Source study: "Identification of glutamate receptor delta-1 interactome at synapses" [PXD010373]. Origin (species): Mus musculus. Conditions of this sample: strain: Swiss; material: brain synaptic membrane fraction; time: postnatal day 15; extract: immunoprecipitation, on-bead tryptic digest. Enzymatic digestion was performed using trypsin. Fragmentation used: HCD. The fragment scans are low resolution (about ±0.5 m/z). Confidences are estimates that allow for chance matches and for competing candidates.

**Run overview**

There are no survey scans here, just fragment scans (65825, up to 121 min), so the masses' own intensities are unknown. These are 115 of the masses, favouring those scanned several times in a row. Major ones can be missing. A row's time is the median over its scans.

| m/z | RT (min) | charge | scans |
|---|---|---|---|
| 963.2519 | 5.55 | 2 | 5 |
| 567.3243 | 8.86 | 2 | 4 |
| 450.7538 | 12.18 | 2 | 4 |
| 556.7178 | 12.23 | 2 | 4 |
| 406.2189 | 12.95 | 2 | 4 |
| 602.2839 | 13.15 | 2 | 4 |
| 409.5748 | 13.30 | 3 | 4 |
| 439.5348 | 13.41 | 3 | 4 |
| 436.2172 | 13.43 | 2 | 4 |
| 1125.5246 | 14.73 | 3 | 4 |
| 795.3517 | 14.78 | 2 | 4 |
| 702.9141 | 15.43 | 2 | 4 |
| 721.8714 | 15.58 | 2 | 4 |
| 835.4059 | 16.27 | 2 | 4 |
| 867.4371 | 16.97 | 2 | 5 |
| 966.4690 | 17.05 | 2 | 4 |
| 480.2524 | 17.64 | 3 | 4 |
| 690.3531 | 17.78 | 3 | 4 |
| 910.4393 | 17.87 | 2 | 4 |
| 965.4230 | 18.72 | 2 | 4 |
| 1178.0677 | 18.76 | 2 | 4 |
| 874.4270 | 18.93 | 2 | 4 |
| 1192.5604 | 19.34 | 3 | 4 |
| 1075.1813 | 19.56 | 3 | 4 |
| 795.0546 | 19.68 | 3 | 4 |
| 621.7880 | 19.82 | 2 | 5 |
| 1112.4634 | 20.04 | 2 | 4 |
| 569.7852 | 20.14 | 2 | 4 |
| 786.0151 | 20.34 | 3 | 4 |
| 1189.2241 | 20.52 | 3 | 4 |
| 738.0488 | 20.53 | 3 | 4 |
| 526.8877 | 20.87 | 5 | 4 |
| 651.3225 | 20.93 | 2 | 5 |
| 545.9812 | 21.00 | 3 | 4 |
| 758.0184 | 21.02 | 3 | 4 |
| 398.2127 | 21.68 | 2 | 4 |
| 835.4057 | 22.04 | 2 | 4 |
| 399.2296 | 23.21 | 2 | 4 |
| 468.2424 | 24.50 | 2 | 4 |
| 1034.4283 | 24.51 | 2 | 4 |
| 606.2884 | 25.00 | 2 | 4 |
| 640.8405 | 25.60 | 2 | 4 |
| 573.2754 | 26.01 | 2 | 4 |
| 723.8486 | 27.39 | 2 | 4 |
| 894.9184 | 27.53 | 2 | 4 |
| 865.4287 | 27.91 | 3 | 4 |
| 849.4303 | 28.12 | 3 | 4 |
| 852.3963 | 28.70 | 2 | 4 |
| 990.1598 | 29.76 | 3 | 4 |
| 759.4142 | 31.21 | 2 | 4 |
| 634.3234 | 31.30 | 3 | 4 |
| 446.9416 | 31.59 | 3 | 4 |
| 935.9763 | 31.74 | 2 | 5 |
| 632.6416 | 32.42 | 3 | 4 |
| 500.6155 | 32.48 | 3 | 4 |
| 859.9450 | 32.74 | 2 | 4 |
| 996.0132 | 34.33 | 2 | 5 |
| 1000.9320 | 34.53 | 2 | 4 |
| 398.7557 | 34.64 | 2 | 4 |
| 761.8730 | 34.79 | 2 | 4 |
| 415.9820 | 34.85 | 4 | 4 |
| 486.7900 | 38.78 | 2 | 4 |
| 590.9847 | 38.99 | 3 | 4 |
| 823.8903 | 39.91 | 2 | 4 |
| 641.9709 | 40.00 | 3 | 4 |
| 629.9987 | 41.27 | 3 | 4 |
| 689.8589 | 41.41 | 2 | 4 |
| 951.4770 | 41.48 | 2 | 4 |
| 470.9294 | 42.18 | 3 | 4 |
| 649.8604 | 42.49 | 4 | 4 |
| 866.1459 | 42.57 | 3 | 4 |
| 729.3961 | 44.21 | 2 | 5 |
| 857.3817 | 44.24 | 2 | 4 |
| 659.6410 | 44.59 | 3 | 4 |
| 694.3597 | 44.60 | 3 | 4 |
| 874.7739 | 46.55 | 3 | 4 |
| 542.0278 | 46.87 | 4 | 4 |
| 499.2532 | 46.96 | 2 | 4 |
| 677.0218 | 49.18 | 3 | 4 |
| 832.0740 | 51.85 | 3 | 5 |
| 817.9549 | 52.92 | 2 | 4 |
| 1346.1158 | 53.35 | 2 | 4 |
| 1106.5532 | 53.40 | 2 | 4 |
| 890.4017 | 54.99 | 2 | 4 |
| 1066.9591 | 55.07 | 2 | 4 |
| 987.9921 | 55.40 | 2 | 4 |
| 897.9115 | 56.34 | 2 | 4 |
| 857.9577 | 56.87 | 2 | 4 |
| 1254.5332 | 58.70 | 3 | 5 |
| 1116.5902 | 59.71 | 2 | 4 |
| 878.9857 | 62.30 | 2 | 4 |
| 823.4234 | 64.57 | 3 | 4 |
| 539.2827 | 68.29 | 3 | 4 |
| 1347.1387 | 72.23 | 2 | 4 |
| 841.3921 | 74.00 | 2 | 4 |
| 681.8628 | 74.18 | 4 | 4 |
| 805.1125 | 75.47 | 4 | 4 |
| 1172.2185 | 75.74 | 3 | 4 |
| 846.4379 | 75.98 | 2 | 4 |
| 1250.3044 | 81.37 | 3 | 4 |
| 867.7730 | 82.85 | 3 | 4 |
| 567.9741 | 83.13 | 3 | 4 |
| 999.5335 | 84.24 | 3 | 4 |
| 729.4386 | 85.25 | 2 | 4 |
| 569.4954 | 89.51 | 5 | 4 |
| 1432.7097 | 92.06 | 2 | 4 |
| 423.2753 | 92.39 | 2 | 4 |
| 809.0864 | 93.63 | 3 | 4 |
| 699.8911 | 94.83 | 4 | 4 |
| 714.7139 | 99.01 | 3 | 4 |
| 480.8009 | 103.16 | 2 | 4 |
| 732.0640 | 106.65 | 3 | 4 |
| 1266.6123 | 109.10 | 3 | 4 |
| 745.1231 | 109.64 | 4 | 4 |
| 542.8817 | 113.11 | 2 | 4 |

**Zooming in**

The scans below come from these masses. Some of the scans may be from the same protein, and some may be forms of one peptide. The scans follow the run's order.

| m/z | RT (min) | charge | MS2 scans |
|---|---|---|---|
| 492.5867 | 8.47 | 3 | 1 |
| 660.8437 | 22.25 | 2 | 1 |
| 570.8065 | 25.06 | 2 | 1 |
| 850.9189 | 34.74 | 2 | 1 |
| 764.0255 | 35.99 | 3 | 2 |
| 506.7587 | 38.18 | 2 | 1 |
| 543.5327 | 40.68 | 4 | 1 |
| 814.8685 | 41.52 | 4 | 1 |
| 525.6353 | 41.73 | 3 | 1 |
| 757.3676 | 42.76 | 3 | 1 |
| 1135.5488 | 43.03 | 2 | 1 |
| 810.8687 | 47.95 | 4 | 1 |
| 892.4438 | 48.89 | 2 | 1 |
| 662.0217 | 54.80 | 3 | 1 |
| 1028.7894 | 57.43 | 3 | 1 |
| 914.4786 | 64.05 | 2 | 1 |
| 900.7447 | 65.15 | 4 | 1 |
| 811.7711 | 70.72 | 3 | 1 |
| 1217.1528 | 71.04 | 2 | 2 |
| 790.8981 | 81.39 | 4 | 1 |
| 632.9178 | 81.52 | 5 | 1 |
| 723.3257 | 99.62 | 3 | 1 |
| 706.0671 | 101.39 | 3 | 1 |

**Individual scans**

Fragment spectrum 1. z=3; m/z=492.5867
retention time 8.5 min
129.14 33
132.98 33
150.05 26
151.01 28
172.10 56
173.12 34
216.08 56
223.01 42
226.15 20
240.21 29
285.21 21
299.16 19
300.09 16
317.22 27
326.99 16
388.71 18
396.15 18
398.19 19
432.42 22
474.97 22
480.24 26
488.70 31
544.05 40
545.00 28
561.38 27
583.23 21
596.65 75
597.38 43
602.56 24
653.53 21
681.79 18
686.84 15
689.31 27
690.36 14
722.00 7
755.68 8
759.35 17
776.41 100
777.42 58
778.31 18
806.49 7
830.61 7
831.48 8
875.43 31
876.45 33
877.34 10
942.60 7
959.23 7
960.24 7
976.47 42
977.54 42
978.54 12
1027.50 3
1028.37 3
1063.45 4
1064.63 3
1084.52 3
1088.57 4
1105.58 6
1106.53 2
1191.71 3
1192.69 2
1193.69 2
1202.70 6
Labelled peaks: y6 = 776.41; y10++ = 596.65; y6 isotope = 777.42; b2 = 172.10; y8 = 976.47; y1-H2O = 129.14; y8++ = 488.70; y7 = 875.43; y4 = 561.38; y5 = 689.31; y8-NH3++ or y8-H2O++ = 480.24; b3 or y2-H2O = 285.21; b6-H2O = 583.23; y10+++ = 398.19; y6++ = 388.71; y12++ = 681.79; y6-NH3 or a8 = 759.35; y5 isotope = 690.36; y10 = 1191.71; b10-NH3 = 1027.50; y10 isotope = 1192.69
First choice: NGLSQTVSQEERK (0.99)
Source protein: Rho guanine nucleotide exchange factor 26 (Arhgef26, D3YYY8)

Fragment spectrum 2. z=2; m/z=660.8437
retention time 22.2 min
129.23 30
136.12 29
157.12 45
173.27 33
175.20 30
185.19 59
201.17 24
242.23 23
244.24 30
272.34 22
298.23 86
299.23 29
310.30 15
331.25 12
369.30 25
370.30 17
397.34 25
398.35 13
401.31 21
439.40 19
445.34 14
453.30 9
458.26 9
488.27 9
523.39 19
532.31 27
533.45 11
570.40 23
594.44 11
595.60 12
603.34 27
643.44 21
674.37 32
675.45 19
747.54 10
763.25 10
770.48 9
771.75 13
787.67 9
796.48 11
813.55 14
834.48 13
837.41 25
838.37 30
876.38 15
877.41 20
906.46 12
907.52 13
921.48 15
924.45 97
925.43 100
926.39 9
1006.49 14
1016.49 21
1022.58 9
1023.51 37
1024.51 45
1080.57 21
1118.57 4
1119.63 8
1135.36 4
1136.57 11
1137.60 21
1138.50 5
Labelled peaks: y10 = 924.45; b3 = 298.23; b2 = 185.19; a2 = 157.12; y11 = 1023.51; y8 = 674.37; y1-H2O = 129.23; y2 = 244.24; immonium Y = 136.12; y6 = 532.31; y7 = 603.34; a4 = 369.30; y9 = 837.41; b4 = 397.34; b9 = 876.38; y5 = 445.34; y11-NH3 = 1006.49; y3 = 331.25; y10-H2O = 906.46; y12 = 1136.57; y6 isotope = 533.45; y12-NH3 = 1119.63; y12-H2O = 1118.57
First choice: SPLVSYAASGGSPK (0.99)
Source protein: Rho guanine nucleotide exchange factor 26 (Arhgef26, D3YYY8)

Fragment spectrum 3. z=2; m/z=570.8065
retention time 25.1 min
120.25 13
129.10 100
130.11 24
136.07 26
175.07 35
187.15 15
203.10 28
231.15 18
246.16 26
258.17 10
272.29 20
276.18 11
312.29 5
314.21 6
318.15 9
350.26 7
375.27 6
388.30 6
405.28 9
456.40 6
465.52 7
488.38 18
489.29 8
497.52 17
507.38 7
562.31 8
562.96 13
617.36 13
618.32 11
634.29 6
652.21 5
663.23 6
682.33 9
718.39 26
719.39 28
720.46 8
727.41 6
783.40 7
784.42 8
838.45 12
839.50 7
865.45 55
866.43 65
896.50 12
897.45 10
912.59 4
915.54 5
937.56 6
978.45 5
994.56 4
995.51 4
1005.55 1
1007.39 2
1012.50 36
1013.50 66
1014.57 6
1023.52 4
Labelled peaks: y7 = 865.45; y8 = 1012.50; y1 = 175.07; y2 = 246.16; y6 = 718.39; y4 = 488.38; immonium F = 120.25; y5 = 617.36; b2 = 276.18; b2-H2O = 258.17; b3-H2O = 405.28; y4 isotope = 489.29; y3 = 375.27; y8-H2O = 994.56
First choice: KFFTELEAR (0.99)
Source protein: Rho guanine nucleotide exchange factor 26 (Arhgef26, D3YYY8)

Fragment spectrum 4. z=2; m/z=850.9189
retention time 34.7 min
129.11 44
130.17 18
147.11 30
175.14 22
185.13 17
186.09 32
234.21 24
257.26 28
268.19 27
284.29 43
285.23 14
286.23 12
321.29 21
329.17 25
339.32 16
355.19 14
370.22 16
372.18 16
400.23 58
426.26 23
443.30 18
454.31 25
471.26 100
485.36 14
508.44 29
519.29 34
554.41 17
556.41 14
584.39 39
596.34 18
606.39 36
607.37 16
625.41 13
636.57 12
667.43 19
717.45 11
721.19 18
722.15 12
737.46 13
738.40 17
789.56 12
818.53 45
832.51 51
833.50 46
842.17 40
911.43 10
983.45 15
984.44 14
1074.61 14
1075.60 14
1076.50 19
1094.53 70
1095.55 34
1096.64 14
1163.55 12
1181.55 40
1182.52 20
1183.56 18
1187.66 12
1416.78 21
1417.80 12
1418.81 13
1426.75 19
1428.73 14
Labelled peaks: b10 = 1094.53; b8 = 832.51; a1 = 129.11; b11 = 1181.55; y6 = 606.39; y5 = 519.29; b10 isotope = 1095.55; y1 = 147.11; y2 = 234.21; b4 = 426.26; y3 = 321.29; b11 isotope = 1182.52; b10-H2O = 1076.50; y6 isotope = 607.37; y9 = 983.45; a5 = 485.36; b11-H2O = 1163.55; y11 = 1187.66; b7 = 717.45
First choice: RAVVSGFDFDSPTSSK selected as M+1 (0.99)
Source protein: Rho guanine nucleotide exchange factor 26 (Arhgef26, D3YYY8)

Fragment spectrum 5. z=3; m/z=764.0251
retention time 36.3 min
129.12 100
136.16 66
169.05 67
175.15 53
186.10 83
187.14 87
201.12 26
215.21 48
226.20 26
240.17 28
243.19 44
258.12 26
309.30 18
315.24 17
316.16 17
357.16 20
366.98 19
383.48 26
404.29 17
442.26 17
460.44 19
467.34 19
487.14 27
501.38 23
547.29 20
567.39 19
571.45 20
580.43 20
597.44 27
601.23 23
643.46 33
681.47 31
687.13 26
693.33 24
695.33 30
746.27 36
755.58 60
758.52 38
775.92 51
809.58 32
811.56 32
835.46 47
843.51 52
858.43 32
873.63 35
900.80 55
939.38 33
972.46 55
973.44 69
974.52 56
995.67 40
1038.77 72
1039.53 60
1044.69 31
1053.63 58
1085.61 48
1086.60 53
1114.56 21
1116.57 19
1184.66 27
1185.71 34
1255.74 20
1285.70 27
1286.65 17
Labelled peaks: y1-H2O = 129.12; b2 = 186.10; immonium Y = 136.16; y15++ = 900.80; y7 = 972.46; a3 = 215.21; y8 = 1085.61; b3 = 243.19; y6 = 809.58; y5 = 681.47; y9 = 1184.66; y7++ = 487.14; y2-H2O = 258.12; b3-NH3 = 226.20; y10 = 1255.74; y4 = 567.39; y3 = 404.29
First choice: GQGTFDGEENAVLYQNYKEK (0.99)
Source protein: Rho guanine nucleotide exchange factor 26 (Arhgef26, D3YYY8)

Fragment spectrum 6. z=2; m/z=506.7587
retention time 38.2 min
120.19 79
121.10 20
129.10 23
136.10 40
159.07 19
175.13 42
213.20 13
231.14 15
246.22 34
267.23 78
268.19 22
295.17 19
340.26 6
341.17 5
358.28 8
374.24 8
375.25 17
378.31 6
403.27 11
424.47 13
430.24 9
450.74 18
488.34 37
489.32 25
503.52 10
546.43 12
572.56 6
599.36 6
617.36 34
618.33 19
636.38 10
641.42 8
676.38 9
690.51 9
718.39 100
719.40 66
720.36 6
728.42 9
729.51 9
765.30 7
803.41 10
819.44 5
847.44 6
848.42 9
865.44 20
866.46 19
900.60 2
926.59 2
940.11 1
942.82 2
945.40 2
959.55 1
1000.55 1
Compared with scan 3, this peptide measures about 128.10 Da lighter. Shared peaks include that scan's y1, y2, y3, y4, y5, y6 and y7.
Labelled peaks: y6 = 718.39; a2 = 267.23; y1 = 175.13; y4 = 488.34; y2 = 246.22; y5 = 617.36; y7 = 865.44; b2 = 295.17; y3 = 375.25; y7-H2O++ = 424.47; y7-NH3 = 848.42; y3-NH3 = 358.28; y7-H2O = 847.44; y5-H2O = 599.36; b3-H2O = 378.31
First choice: FFTELEAR (0.99)
Source protein: Rho guanine nucleotide exchange factor 26 (Arhgef26, D3YYY8)

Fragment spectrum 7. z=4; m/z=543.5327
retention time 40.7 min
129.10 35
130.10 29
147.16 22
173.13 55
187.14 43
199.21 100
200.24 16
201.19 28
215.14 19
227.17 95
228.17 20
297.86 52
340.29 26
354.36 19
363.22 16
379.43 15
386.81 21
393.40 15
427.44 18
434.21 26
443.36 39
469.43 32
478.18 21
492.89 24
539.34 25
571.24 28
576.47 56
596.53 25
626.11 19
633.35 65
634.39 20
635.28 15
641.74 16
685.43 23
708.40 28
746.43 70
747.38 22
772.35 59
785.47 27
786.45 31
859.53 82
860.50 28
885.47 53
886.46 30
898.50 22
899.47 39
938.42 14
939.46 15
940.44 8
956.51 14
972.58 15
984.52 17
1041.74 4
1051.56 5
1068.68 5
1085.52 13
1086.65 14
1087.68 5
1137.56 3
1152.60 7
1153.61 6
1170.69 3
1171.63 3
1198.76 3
Labelled peaks: y7 = 772.35; y8 = 885.47; y8++ = 443.36; y16++ = 899.47; y1-H2O = 129.10; y8 isotope = 886.46; b7-NH3 = 708.40; y5 = 571.24; y4 = 434.21; p-H2O++++ = 539.34; y9++ = 492.89; y6 = 685.43; y1 = 147.16; y7++ = 386.81; y9 = 984.52; y3 = 363.22; b18-H2O++ = 939.46; b10 = 1086.65; b9-NH3 = 956.51; y10 = 1085.52; b10 isotope = 1087.68; b11-NH3 = 1170.69; y11 = 1198.76
First choice: QSSATHLFTLTVLSNHASEK (0.99)
Source protein: Rho guanine nucleotide exchange factor 26 (Arhgef26, D3YYY8)

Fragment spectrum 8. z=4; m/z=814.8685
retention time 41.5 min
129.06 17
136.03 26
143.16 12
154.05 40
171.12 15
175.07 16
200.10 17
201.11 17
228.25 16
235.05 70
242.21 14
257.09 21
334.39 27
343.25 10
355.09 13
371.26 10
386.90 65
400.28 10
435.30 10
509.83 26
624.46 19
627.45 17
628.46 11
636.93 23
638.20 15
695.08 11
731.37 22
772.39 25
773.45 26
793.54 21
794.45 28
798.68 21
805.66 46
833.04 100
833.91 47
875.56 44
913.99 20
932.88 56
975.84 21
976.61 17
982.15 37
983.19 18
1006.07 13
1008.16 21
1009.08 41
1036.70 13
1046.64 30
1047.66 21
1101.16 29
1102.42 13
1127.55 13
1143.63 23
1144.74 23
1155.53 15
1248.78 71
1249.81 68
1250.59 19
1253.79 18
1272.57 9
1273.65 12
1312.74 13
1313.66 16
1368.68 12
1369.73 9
Labelled peaks: y23+++ = 833.04; y23++ = 1248.78; b2 = 235.05; y7++ = 386.90; b16++ = 805.66; y25+++ = 875.56; y18++ = 982.15; y19++ = 1046.64; y9++ = 509.83; y7 = 772.39; y21++ = 1143.63; y13++ = 731.37; y11++ = 624.46; y1 = 175.07; y25++ = 1312.74; y6++ = 343.25
First choice: SM[Oxidation]VEGLGAPLGHEGEEGEVDNDMDSPGSLRR (0.99)
Source protein: Rho guanine nucleotide exchange factor 26 (Arhgef26, D3YYY8)

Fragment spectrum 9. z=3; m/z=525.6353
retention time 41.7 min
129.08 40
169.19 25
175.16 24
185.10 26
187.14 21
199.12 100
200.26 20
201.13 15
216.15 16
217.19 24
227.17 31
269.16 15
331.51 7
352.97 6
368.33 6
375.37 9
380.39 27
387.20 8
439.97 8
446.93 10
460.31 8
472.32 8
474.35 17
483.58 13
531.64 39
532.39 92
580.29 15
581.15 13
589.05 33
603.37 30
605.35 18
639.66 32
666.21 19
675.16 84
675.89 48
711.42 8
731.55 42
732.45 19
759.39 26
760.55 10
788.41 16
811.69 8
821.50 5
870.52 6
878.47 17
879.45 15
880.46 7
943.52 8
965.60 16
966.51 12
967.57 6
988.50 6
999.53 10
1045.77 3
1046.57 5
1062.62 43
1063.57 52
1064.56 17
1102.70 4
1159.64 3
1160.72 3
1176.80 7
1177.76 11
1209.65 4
Labelled peaks: a2 = 199.12; y12++ = 675.16; y9 = 1062.62; y6 or y13++ = 731.55; y9++ = 531.64; y10++ = 589.05; y11++ = 639.66; b2 = 227.17; y5 = 603.37; y1 = 175.16; y7 = 878.47; y4 = 474.35; y8 = 965.60; y10-NH3++ or y10-H2O++ = 580.29; y8++ = 483.58; y8 isotope = 966.51; y3 = 375.37; y7++ = 439.97; y10 = 1176.80; y10-NH3 = 1159.64
First choice: LLATNPSFKEVLSR (0.99)
Source protein: Rho guanine nucleotide exchange factor 26 (Arhgef26, D3YYY8)

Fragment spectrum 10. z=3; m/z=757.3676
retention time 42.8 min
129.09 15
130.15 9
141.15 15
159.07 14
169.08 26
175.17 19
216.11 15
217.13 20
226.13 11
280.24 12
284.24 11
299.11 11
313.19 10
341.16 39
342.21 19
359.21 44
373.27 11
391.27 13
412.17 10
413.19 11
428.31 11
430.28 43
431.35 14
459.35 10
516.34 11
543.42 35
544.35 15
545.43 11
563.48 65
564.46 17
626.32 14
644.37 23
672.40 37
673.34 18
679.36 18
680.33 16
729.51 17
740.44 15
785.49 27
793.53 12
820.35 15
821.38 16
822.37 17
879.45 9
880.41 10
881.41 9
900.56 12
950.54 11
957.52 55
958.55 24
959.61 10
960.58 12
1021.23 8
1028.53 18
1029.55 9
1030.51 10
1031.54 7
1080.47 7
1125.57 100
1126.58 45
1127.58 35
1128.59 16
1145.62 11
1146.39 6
Labelled peaks: y11 = 1125.57; y11++ = 563.48; y9 = 957.52; y11 isotope = 1126.58; y3 = 359.21; y4 = 430.28; y6 = 672.40; y5 = 543.42; y7 = 785.49; y9 isotope = 958.55; b7 = 644.37; b2 = 217.13; y1 = 175.17; y10 = 1028.53; y6 isotope = 673.34; y5 isotope = 544.35; b7-H2O = 626.32; y4 isotope = 431.35; b4 = 391.27; b10 = 960.58; y8 = 900.56; b12 = 1145.62; y10 isotope = 1029.55
First choice: TDSSGPVSQTGQPAGDLELAPSR (0.99)
Source protein: Rho guanine nucleotide exchange factor 26 (Arhgef26, D3YYY8)

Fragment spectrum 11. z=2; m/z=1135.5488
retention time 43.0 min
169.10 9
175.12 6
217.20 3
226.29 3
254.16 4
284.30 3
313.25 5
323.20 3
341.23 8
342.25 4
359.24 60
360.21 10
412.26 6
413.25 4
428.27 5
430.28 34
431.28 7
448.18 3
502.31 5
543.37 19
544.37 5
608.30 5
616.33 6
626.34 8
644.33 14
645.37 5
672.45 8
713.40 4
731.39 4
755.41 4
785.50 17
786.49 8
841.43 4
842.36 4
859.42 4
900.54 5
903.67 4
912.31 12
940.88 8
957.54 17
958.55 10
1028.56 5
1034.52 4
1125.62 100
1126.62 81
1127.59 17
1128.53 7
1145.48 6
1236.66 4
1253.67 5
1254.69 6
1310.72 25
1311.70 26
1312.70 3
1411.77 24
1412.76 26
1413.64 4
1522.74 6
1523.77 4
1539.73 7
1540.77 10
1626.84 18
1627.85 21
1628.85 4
The same neutral mass as scan 10, at another charge and at about the same time. The peaks in common include that scan's y4, y5, y6, y7, y8, y9, y10 and y11.
Labelled peaks: y11 = 1125.62; y3 = 359.24; y4 = 430.28; y13 isotope = 1311.70; y14 isotope = 1412.76; y13 = 1310.72; y14 = 1411.77; y16 isotope = 1627.85; y5 = 543.37; y16 = 1626.84; y7 = 785.50; y9 = 957.54; b7 = 644.33; y18++ = 912.31; y3 isotope = 360.21; y9 isotope = 958.55; y6 = 672.45; y19++ = 940.88; y3-H2O = 341.23; y7 isotope = 786.49; b7-H2O = 626.34; y4 isotope = 431.28; y15 = 1539.73; b12 = 1145.48; a7 = 616.33; y15-NH3 = 1522.74; y4-H2O = 412.26; y1 = 175.12; b7 isotope = 645.37; y12 = 1253.67; y10 = 1028.56; y8 = 900.54; y5 isotope = 544.37; b8 = 731.39; b9-NH3 = 842.36; y12-NH3 = 1236.66; b8-H2O = 713.40; b9 = 859.42; b9-H2O = 841.43; y15-NH3 isotope = 1523.77; b5 = 448.18; b2 = 217.20
First choice: TDSSGPVSQTGQPAGDLELAPSR (0.99)
Source protein: Rho guanine nucleotide exchange factor 26 (Arhgef26, D3YYY8)

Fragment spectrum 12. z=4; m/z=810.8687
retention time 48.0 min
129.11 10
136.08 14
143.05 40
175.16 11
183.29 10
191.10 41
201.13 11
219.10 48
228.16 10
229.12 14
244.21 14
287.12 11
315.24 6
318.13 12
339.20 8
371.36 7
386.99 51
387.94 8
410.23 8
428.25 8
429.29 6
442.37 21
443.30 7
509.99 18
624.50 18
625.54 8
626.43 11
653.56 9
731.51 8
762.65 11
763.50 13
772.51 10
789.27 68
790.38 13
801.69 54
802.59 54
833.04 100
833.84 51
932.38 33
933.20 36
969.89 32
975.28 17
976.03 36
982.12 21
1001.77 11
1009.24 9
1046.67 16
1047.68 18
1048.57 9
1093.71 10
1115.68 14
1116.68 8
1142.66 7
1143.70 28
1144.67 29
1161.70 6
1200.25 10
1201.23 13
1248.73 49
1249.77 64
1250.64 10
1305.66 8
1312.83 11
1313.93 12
Compared with scan 8, this peptide measures about 16.00 Da lighter. Recurring here: scan 8's y11++, y13++, y18++, y19++, y21++, y23++, y23+++ and y25++. Shifted by that mass: scan 8's b2 to 219.10.
Labelled peaks: y23+++ = 833.04; y7++ = 386.99; y23++ = 1248.73; b2 = 219.10; a2 = 191.10; y27+++ = 932.38; y21++ = 1143.70; y18++ = 982.12; y11++ = 624.50; y9++ = 509.99; y28+++ = 975.28; y19++ = 1046.67; b3 = 318.13; y1 = 175.16; b2-H2O = 201.13; y25++ = 1312.83; y7 = 772.51; y22++ = 1200.25; y13++ = 731.51
First choice: SMVEGLGAPLGHEGEEGEVDNDMDSPGSLRR (0.99)
Source protein: Rho guanine nucleotide exchange factor 26 (Arhgef26, D3YYY8)

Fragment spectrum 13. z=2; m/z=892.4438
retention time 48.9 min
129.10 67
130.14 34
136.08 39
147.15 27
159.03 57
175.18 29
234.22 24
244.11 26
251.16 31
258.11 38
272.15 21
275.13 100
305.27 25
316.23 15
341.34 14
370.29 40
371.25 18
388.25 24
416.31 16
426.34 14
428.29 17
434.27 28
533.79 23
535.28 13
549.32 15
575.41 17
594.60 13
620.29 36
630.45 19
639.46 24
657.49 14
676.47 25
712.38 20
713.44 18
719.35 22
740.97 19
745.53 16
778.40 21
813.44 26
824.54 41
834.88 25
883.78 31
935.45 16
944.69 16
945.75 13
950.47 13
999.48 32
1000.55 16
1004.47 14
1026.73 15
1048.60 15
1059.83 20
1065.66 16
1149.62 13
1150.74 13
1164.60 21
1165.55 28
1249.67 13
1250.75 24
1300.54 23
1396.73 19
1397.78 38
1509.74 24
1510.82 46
Labelled peaks: b2 = 275.13; y1-H2O = 129.10; immonium W = 159.03; b3-H2O = 370.29; y5 = 620.29; p-H2O++ = 883.78; y4 = 434.27; y1 = 147.15; y3 = 305.27; y13 = 1509.74; y2 = 234.22; b3 = 388.25; b6-NH3 or y6 = 719.35; b10 = 1164.60; y12 = 1396.73; y8 = 935.45; b9 = 1065.66; y4-H2O or b7-H2O++ = 416.31; y9 = 1048.60; b8 = 950.47; b4 = 535.28; y11 = 1249.67
First choice: HHLFSNITDVWEASK (0.99)
Source protein: Rho guanine nucleotide exchange factor 26 (Arhgef26, D3YYY8)

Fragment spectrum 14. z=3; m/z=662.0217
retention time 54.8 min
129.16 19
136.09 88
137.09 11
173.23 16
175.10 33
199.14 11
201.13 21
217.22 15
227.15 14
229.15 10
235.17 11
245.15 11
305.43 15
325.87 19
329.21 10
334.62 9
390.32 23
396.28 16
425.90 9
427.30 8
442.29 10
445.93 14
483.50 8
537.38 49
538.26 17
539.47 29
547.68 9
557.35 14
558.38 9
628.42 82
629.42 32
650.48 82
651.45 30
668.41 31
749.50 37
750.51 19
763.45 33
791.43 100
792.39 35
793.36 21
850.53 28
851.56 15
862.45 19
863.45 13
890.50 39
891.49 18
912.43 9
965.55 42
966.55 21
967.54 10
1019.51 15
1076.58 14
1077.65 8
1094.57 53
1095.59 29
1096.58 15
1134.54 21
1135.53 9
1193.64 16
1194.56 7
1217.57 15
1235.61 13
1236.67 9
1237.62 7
Labelled peaks: b7 = 791.43; immonium Y = 136.09; y5 = 650.48; b6 = 628.42; y9 = 1094.57; y4 = 537.38; y8 = 965.55; b8 = 890.50; y6 = 749.50; b7 isotope = 792.39; a7 = 763.45; y1 = 175.10; b6 isotope = 629.42; y5 isotope = 651.45; y9 isotope = 1095.59; y7 = 850.53; y3 = 390.32; b10 = 1134.54; y8 isotope = 966.55; y6 isotope = 750.51; y5++ = 325.87; a1 = 129.16; b8 isotope = 891.49; y4 isotope = 538.26; b7++ = 396.28; y10 = 1193.64; y7 isotope = 851.56; b11-H2O = 1217.57; b9 = 1019.51; b5 = 557.35; y9-H2O = 1076.58; b8++ = 445.93; b11 = 1235.61; y7++ = 425.90; b10 isotope = 1135.53; b11 isotope = 1236.67; y9-H2O isotope = 1077.65; y8++ = 483.50; y10 isotope = 1194.56
First choice: RGELTAYVEDTVLFSKR (0.99)
Source protein: Rho guanine nucleotide exchange factor 26 (Arhgef26, D3YYY8)

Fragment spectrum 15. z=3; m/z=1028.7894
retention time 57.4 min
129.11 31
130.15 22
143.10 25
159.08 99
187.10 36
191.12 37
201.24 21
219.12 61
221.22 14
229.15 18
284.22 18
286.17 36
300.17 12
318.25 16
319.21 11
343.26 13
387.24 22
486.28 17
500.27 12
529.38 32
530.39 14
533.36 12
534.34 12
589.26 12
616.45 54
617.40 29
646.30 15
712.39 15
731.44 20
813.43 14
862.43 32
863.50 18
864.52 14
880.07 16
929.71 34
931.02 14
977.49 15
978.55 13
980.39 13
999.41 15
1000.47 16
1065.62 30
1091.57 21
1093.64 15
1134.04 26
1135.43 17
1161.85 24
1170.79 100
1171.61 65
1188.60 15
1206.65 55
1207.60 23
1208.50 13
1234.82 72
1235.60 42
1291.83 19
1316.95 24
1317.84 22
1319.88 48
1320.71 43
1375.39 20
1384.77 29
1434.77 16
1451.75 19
Compared with scan 12, the neutral mass is about 156.10 Da lighter. Recurring here: scan 12's b2 and b3. Moved by the same mass, divided by the ion's charge: scan 12's y7 to 616.45 (y6 here), y21++ to 1065.62 (y20++ here), y23++ to 1170.79 (y22++ here), y25++ to 1234.82 (y24++ here).
Labelled peaks: y22++ = 1170.79; y24++ = 1234.82; b2 = 219.12; y11 = 1206.65; y6 = 616.45; y26++ = 1319.88; a2 = 191.12; y5 = 529.38; y8 = 862.43; y20++ = 1065.62; y11 isotope = 1207.60; y10 = 1091.57; b2-H2O = 201.24; y27-H2O++ = 1375.39; y7 = 731.44; y8 isotope = 863.50; b5-H2O = 486.28; b3 = 318.25; y13 = 1434.77; y11-H2O = 1188.60; y9 = 977.49; b19-H2O++ = 931.02; y5 isotope = 530.39; b3-H2O = 300.17
First choice: SMVEGLGAPLGHEGEEGEVDNDMDSPGSLR (0.90)
Source protein: Rho guanine nucleotide exchange factor 26 (Arhgef26, D3YYY8)

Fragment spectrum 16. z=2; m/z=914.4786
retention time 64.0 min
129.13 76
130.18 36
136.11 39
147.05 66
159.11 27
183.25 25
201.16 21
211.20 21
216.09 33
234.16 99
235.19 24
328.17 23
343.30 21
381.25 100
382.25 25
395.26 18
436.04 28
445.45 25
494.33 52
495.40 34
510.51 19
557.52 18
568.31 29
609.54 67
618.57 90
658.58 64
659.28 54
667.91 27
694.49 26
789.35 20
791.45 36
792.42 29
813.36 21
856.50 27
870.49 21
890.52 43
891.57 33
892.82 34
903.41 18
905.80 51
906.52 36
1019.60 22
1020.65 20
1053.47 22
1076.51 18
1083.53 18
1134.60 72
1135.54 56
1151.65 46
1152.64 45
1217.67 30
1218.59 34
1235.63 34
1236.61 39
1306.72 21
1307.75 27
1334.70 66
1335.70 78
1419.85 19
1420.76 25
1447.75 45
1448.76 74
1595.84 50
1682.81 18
Compared with scan 14, this peptide measures about 156.10 Da lighter. The peaks in common include scan 14's b5, b7, b8, b9, b10 and b11. Moved by the same mass: scan 14's y3 to 234.16 (y2 here), y4 to 381.25 (y3 here), y5 to 494.33 (y4 here), y7 to 694.49 (y6 here).
Labelled peaks: y3 = 381.25; y2 = 234.16; b11++ = 618.57; a1 = 129.13; b10 = 1134.60; y1 = 147.05; b12 = 1334.70; b10 isotope = 1135.54; y4 = 494.33; p-H2O++ = 905.80; b13 = 1447.75; b8 = 890.52; immonium Y = 136.11; b7 = 791.45; b11 = 1235.63; b11-NH3 = 1218.59; b12++ = 667.91; y6 = 694.49; y3 isotope = 382.25; b9 = 1019.60; b3 = 343.30; a12 = 1306.72; b9++ or y9-H2O++ = 510.51; b5 = 557.52
First choice: RGELTAYVEDTVLFSK (0.99)
Source protein: Rho guanine nucleotide exchange factor 26 (Arhgef26, D3YYY8)

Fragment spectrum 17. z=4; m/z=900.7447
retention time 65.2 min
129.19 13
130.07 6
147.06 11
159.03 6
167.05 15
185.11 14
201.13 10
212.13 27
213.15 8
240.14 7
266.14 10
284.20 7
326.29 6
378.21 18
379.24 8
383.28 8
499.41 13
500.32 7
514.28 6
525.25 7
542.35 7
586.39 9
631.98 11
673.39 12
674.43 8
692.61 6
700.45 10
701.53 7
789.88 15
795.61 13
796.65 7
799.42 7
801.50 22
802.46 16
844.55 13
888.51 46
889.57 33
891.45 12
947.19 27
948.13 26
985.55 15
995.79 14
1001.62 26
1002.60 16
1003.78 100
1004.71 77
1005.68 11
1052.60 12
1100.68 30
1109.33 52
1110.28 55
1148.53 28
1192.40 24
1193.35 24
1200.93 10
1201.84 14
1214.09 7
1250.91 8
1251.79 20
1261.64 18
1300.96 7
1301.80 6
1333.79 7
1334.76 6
Labelled peaks: b18++ = 1003.78; b20++ = 1109.33; y9 = 888.51; y9 isotope = 889.57; y11 = 1100.68; b17++ = 947.19; y10 = 1001.62; b22-H2O++ = 1192.40; y8 = 801.50; y10 isotope = 1002.60; y1-H2O = 129.19; y5 = 499.41; b6 = 673.39; b17+++ or b11-H2O++ = 631.98; y1 = 147.06; y7 = 700.45; y6 = 586.39; b23++ = 1250.91; b5-H2O = 542.35; y14++ = 692.61
First choice: SSEQKLPLQRLPSQGNELPNPSVVLSTNSPAALK (0.90)
Source protein: Rho guanine nucleotide exchange factor 26 (Arhgef26, D3YYY8)

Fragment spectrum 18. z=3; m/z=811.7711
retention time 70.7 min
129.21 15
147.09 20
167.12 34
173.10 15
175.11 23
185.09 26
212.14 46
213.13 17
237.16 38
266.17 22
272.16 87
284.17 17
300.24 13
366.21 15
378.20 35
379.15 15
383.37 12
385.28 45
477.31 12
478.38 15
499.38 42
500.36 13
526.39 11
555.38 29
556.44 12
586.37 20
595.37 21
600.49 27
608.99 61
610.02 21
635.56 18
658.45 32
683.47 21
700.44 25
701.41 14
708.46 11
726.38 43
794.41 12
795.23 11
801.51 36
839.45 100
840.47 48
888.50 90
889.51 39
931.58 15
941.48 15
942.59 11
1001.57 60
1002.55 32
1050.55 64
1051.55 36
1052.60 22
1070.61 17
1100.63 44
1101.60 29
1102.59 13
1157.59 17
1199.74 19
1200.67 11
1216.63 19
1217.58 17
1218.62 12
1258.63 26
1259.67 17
Relative to scan 17, this peptide measures about 1166.66 Da lighter. Recurring here: scan 17's y1, y5, y6, y7, y8, y9, y10 and y11.
Labelled peaks: b8 = 839.45; y9 = 888.50; b10 = 1050.55; b12-H2O++ = 608.99; y10 = 1001.57; b8 isotope = 840.47; y4-NH3 = 385.28; y11 = 1100.63; b7 = 726.38; y5 = 499.38; y9 isotope = 889.51; y8 = 801.51; b10 isotope = 1051.55; b13-H2O++ = 658.45; y10 isotope = 1002.55; y11 isotope = 1101.60; y12++ = 600.49; y7 = 700.44; y14-H2O++ or y7-NH3 = 683.47; y1 = 147.09; y6 = 586.37; b12-H2O = 1216.63; y12 = 1199.74; b12-H2O isotope = 1217.58; y7 isotope = 701.41; y5 isotope = 500.36; y12 isotope = 1200.67
First choice: LPSQGNELPNPSVVLSTNSPAALK (0.99)
Source protein: Rho guanine nucleotide exchange factor 26 (Arhgef26, D3YYY8)

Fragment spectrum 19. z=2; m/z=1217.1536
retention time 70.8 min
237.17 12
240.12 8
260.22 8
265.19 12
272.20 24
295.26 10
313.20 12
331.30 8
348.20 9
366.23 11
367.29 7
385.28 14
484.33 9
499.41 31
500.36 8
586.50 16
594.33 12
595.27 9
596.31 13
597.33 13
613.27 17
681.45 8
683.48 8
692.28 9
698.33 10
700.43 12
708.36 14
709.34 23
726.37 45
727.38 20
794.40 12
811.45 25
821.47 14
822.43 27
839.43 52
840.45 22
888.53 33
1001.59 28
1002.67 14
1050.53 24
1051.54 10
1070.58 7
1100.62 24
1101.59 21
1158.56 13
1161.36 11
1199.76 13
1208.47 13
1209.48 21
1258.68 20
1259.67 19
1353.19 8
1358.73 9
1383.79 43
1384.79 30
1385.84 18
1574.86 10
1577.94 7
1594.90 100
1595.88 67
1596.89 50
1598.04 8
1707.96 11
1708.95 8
Same neutral mass as scan 18, in a different charge state and at about the same time. Shared peaks include scan 18's b10, y5, y6, y7, y9, y10, y11 and y12.
Labelled peaks: y16 = 1594.90; y16 isotope = 1595.88; b8 = 839.43; b7 = 726.37; y14 = 1383.79; y9 = 888.53; y5 = 499.41; y14 isotope = 1384.79; y10 = 1001.59; b8-NH3 = 822.43; a8 = 811.45; y11 = 1100.62; b10 = 1050.53; b7-NH3 = 709.34; b8 isotope = 840.45; y11 isotope = 1101.59; b7 isotope = 727.38; y6 = 586.50; b7-H2O = 708.36; y4-NH3 = 385.28; b8-H2O = 821.47; y10 isotope = 1002.67; y12 = 1199.76; b6 = 597.33; p-H2O++ = 1208.47; y3-H2O = 313.20; y7 = 700.43; y17 = 1707.96; a7 = 698.33; b10 isotope = 1051.54; y7-NH3 or y14-H2O++ = 683.48; y17 isotope = 1708.95; y2 = 260.22; y5 isotope = 500.36; y3 = 331.30; y16-NH3 = 1577.94
First choice: LPSQGNELPNPSVVLSTNSPAALK (0.99)
Source protein: Rho guanine nucleotide exchange factor 26 (Arhgef26, D3YYY8)

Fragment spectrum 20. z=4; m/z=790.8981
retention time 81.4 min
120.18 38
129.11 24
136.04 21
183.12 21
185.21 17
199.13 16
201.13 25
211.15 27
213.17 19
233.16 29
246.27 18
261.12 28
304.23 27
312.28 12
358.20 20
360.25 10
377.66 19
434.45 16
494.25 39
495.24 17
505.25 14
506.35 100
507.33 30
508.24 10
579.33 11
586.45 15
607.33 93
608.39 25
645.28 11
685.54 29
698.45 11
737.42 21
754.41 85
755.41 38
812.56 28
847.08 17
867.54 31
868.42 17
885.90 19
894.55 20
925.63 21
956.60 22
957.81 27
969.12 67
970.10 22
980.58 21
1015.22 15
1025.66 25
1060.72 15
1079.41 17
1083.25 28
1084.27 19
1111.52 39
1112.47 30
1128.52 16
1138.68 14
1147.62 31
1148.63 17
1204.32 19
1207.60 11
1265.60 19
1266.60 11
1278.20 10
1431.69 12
Labelled peaks: y4 = 506.35; b5 = 607.33; b6 = 754.41; y17++ = 969.12; b4 = 494.25; b9 = 1111.52; b6 isotope = 755.41; immonium F = 120.18; b7 = 867.54; y20++ = 1147.62; y4 isotope = 507.33; b9 isotope = 1112.47; y19++ = 1083.25; b5++ = 304.23; y18++ = 1025.66; b5 isotope = 608.39; y1-H2O = 129.11; y8 = 956.60; immonium Y = 136.04; y16++ = 925.63; b6-NH3 = 737.42; y21++ = 1204.32; y11 = 1265.60; b6++ = 377.66; y2 = 246.27; b4 isotope = 495.24; b7 isotope = 868.42; y10 = 1128.52; b7++ = 434.45; y11 isotope = 1266.60; a5 or y15+++ = 579.33; b10-NH3 = 1207.60
First choice: HQNNIFIEDISDIVEKHTASTFDPYVK (0.99)
Source protein: Rho guanine nucleotide exchange factor 26 (Arhgef26, D3YYY8)

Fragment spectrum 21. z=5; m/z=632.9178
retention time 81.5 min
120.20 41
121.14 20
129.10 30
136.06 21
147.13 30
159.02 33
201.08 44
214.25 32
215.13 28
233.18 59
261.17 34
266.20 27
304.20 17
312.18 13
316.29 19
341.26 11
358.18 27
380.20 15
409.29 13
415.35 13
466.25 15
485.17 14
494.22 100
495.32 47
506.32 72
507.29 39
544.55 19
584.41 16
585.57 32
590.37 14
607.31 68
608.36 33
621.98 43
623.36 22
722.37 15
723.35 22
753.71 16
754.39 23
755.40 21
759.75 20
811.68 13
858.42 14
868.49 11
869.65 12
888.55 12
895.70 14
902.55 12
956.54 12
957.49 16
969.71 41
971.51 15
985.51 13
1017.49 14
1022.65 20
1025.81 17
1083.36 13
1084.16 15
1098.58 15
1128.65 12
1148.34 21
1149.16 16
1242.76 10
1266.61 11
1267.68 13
Same neutral mass as scan 20, in a different charge state and at about the same time. Shared peaks include that scan's b5, b5++, b6, y4, y8, y10, y18++ and y19++.
Labelled peaks: b4 = 494.22; y4 = 506.32; b5 = 607.31; immonium F = 120.20; b5 isotope = 608.36; y1-H2O = 129.10; y1 = 147.13; b2 = 266.20; b6 = 754.39; immonium Y = 136.06; b5++ = 304.20; y18++ = 1025.81; a4 = 466.25; b3 = 380.20; y19++ = 1083.36; y3 = 409.29; y8 = 956.54; y10 = 1128.65
First choice: HQNNIFIEDISDIVEKHTASTFDPYVK (0.99)
Source protein: Rho guanine nucleotide exchange factor 26 (Arhgef26, D3YYY8)

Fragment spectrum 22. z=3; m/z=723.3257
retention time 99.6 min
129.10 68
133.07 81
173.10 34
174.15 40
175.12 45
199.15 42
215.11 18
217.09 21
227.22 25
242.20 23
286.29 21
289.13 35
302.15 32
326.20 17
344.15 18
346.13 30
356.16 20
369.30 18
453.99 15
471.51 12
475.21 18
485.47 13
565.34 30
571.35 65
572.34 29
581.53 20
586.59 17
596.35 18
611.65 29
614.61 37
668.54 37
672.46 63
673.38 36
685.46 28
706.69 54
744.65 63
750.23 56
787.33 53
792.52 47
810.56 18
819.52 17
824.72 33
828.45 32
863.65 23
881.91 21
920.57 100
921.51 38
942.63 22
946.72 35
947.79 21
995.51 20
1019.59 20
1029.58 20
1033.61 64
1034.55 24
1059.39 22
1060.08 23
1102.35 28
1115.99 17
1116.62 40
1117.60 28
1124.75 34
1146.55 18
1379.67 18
Labelled peaks: y4 = 571.35; y5 = 672.46; y1 = 175.12; y10 = 1116.62; b1 = 174.15; y5 isotope = 673.38; b2 = 289.13; y7 = 828.45; b3 = 346.13; y4 isotope = 572.34; y10 isotope = 1117.60; y8 = 942.63; y4++ = 286.29; y9 = 1029.58; b4 = 475.21; y7-H2O = 810.56; y2-NH3 = 344.15
First choice: [Acetyl]-MDGESEVDFSSNGVTPLWR (0.99)
Source protein: Rho guanine nucleotide exchange factor 26 (Arhgef26, D3YYY8)

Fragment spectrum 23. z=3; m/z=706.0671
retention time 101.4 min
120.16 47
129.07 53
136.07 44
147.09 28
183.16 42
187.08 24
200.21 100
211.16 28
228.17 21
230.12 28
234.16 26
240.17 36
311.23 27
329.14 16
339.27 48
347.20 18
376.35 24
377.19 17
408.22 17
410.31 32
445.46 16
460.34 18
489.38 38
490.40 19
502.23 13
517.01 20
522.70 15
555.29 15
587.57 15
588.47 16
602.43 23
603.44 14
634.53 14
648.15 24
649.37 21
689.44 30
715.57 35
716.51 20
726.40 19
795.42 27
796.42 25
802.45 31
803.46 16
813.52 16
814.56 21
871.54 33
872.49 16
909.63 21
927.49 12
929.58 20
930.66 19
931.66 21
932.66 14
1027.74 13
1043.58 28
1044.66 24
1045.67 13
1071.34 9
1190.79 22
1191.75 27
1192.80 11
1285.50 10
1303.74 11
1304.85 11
Labelled peaks: y1-H2O or b2++ = 129.07; b3-NH3 = 339.27; immonium F = 120.16; immonium Y = 136.07; y4 = 489.38; b2-NH3 = 240.17; y6 = 715.57; y1 = 147.09; y9 = 1043.58; b6-H2O = 795.42; y3 = 376.35; y5 = 602.43; y10 = 1190.79; y7 or b13++ = 814.56; y6 isotope = 716.51; y8 = 929.58; y12++ = 726.40; b6 = 813.52; y9++ = 522.70; b4-NH3 = 502.23; y11 isotope = 1304.85; y11 = 1303.74
First choice: QQVYFFLFNDVLIITKK (0.99)
Source protein: Rho guanine nucleotide exchange factor 26 (Arhgef26, D3YYY8)

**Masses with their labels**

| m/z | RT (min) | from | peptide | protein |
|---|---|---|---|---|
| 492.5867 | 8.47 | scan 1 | NGLSQTVSQEERK | Arhgef26 |
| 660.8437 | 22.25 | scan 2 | SPLVSYAASGGSPK | Arhgef26 |
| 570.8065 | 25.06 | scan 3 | KFFTELEAR | Arhgef26 |
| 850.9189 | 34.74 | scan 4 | RAVVSGFDFDSPTSSK selected as M+1 | Arhgef26 |
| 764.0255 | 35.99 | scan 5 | GQGTFDGEENAVLYQNYKEK | Arhgef26 |
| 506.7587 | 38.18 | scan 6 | FFTELEAR | Arhgef26 |
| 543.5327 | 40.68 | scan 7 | QSSATHLFTLTVLSNHASEK | Arhgef26 |
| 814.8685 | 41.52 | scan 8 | SM[Oxidation]VEGLGAPLGHEGEEGEVDNDMDSPGSLRR | Arhgef26 |
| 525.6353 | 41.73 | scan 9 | LLATNPSFKEVLSR | Arhgef26 |
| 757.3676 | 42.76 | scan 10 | TDSSGPVSQTGQPAGDLELAPSR | Arhgef26 |
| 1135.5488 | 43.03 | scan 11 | TDSSGPVSQTGQPAGDLELAPSR | Arhgef26 |
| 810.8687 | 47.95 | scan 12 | SMVEGLGAPLGHEGEEGEVDNDMDSPGSLRR | Arhgef26 |
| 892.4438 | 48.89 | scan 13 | HHLFSNITDVWEASK | Arhgef26 |
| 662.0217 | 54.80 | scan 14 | RGELTAYVEDTVLFSKR | Arhgef26 |
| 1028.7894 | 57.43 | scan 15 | SMVEGLGAPLGHEGEEGEVDNDMDSPGSLR | Arhgef26 |
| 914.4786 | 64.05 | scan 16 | RGELTAYVEDTVLFSK | Arhgef26 |
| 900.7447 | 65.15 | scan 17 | SSEQKLPLQRLPSQGNELPNPSVVLSTNSPAALK | Arhgef26 |
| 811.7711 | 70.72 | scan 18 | LPSQGNELPNPSVVLSTNSPAALK | Arhgef26 |
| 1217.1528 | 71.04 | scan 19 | LPSQGNELPNPSVVLSTNSPAALK | Arhgef26 |
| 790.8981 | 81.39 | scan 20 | HQNNIFIEDISDIVEKHTASTFDPYVK | Arhgef26 |
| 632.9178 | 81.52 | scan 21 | HQNNIFIEDISDIVEKHTASTFDPYVK | Arhgef26 |
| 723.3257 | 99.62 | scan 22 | [Acetyl]-MDGESEVDFSSNGVTPLWR | Arhgef26 |
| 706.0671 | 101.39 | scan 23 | QQVYFFLFNDVLIITKK | Arhgef26 |

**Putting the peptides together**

- Scans 1, 2, 3, 4, 5, 6, 7, 8, 9, 10, 11, 12, 13, 14, 15, 16, 17, 18, 19, 20, 21, 22 and 23: 19 peptides of Rho guanine nucleotide exchange factor 26 (Arhgef26, D3YYY8). These scans cover residues 1-19, 112-125, 178-200, 209-242, 278-308, 317-332, 365-384, 425-437, 479-529, 544-557, 657-673, 677-693 and 736-755 of its 869 residues.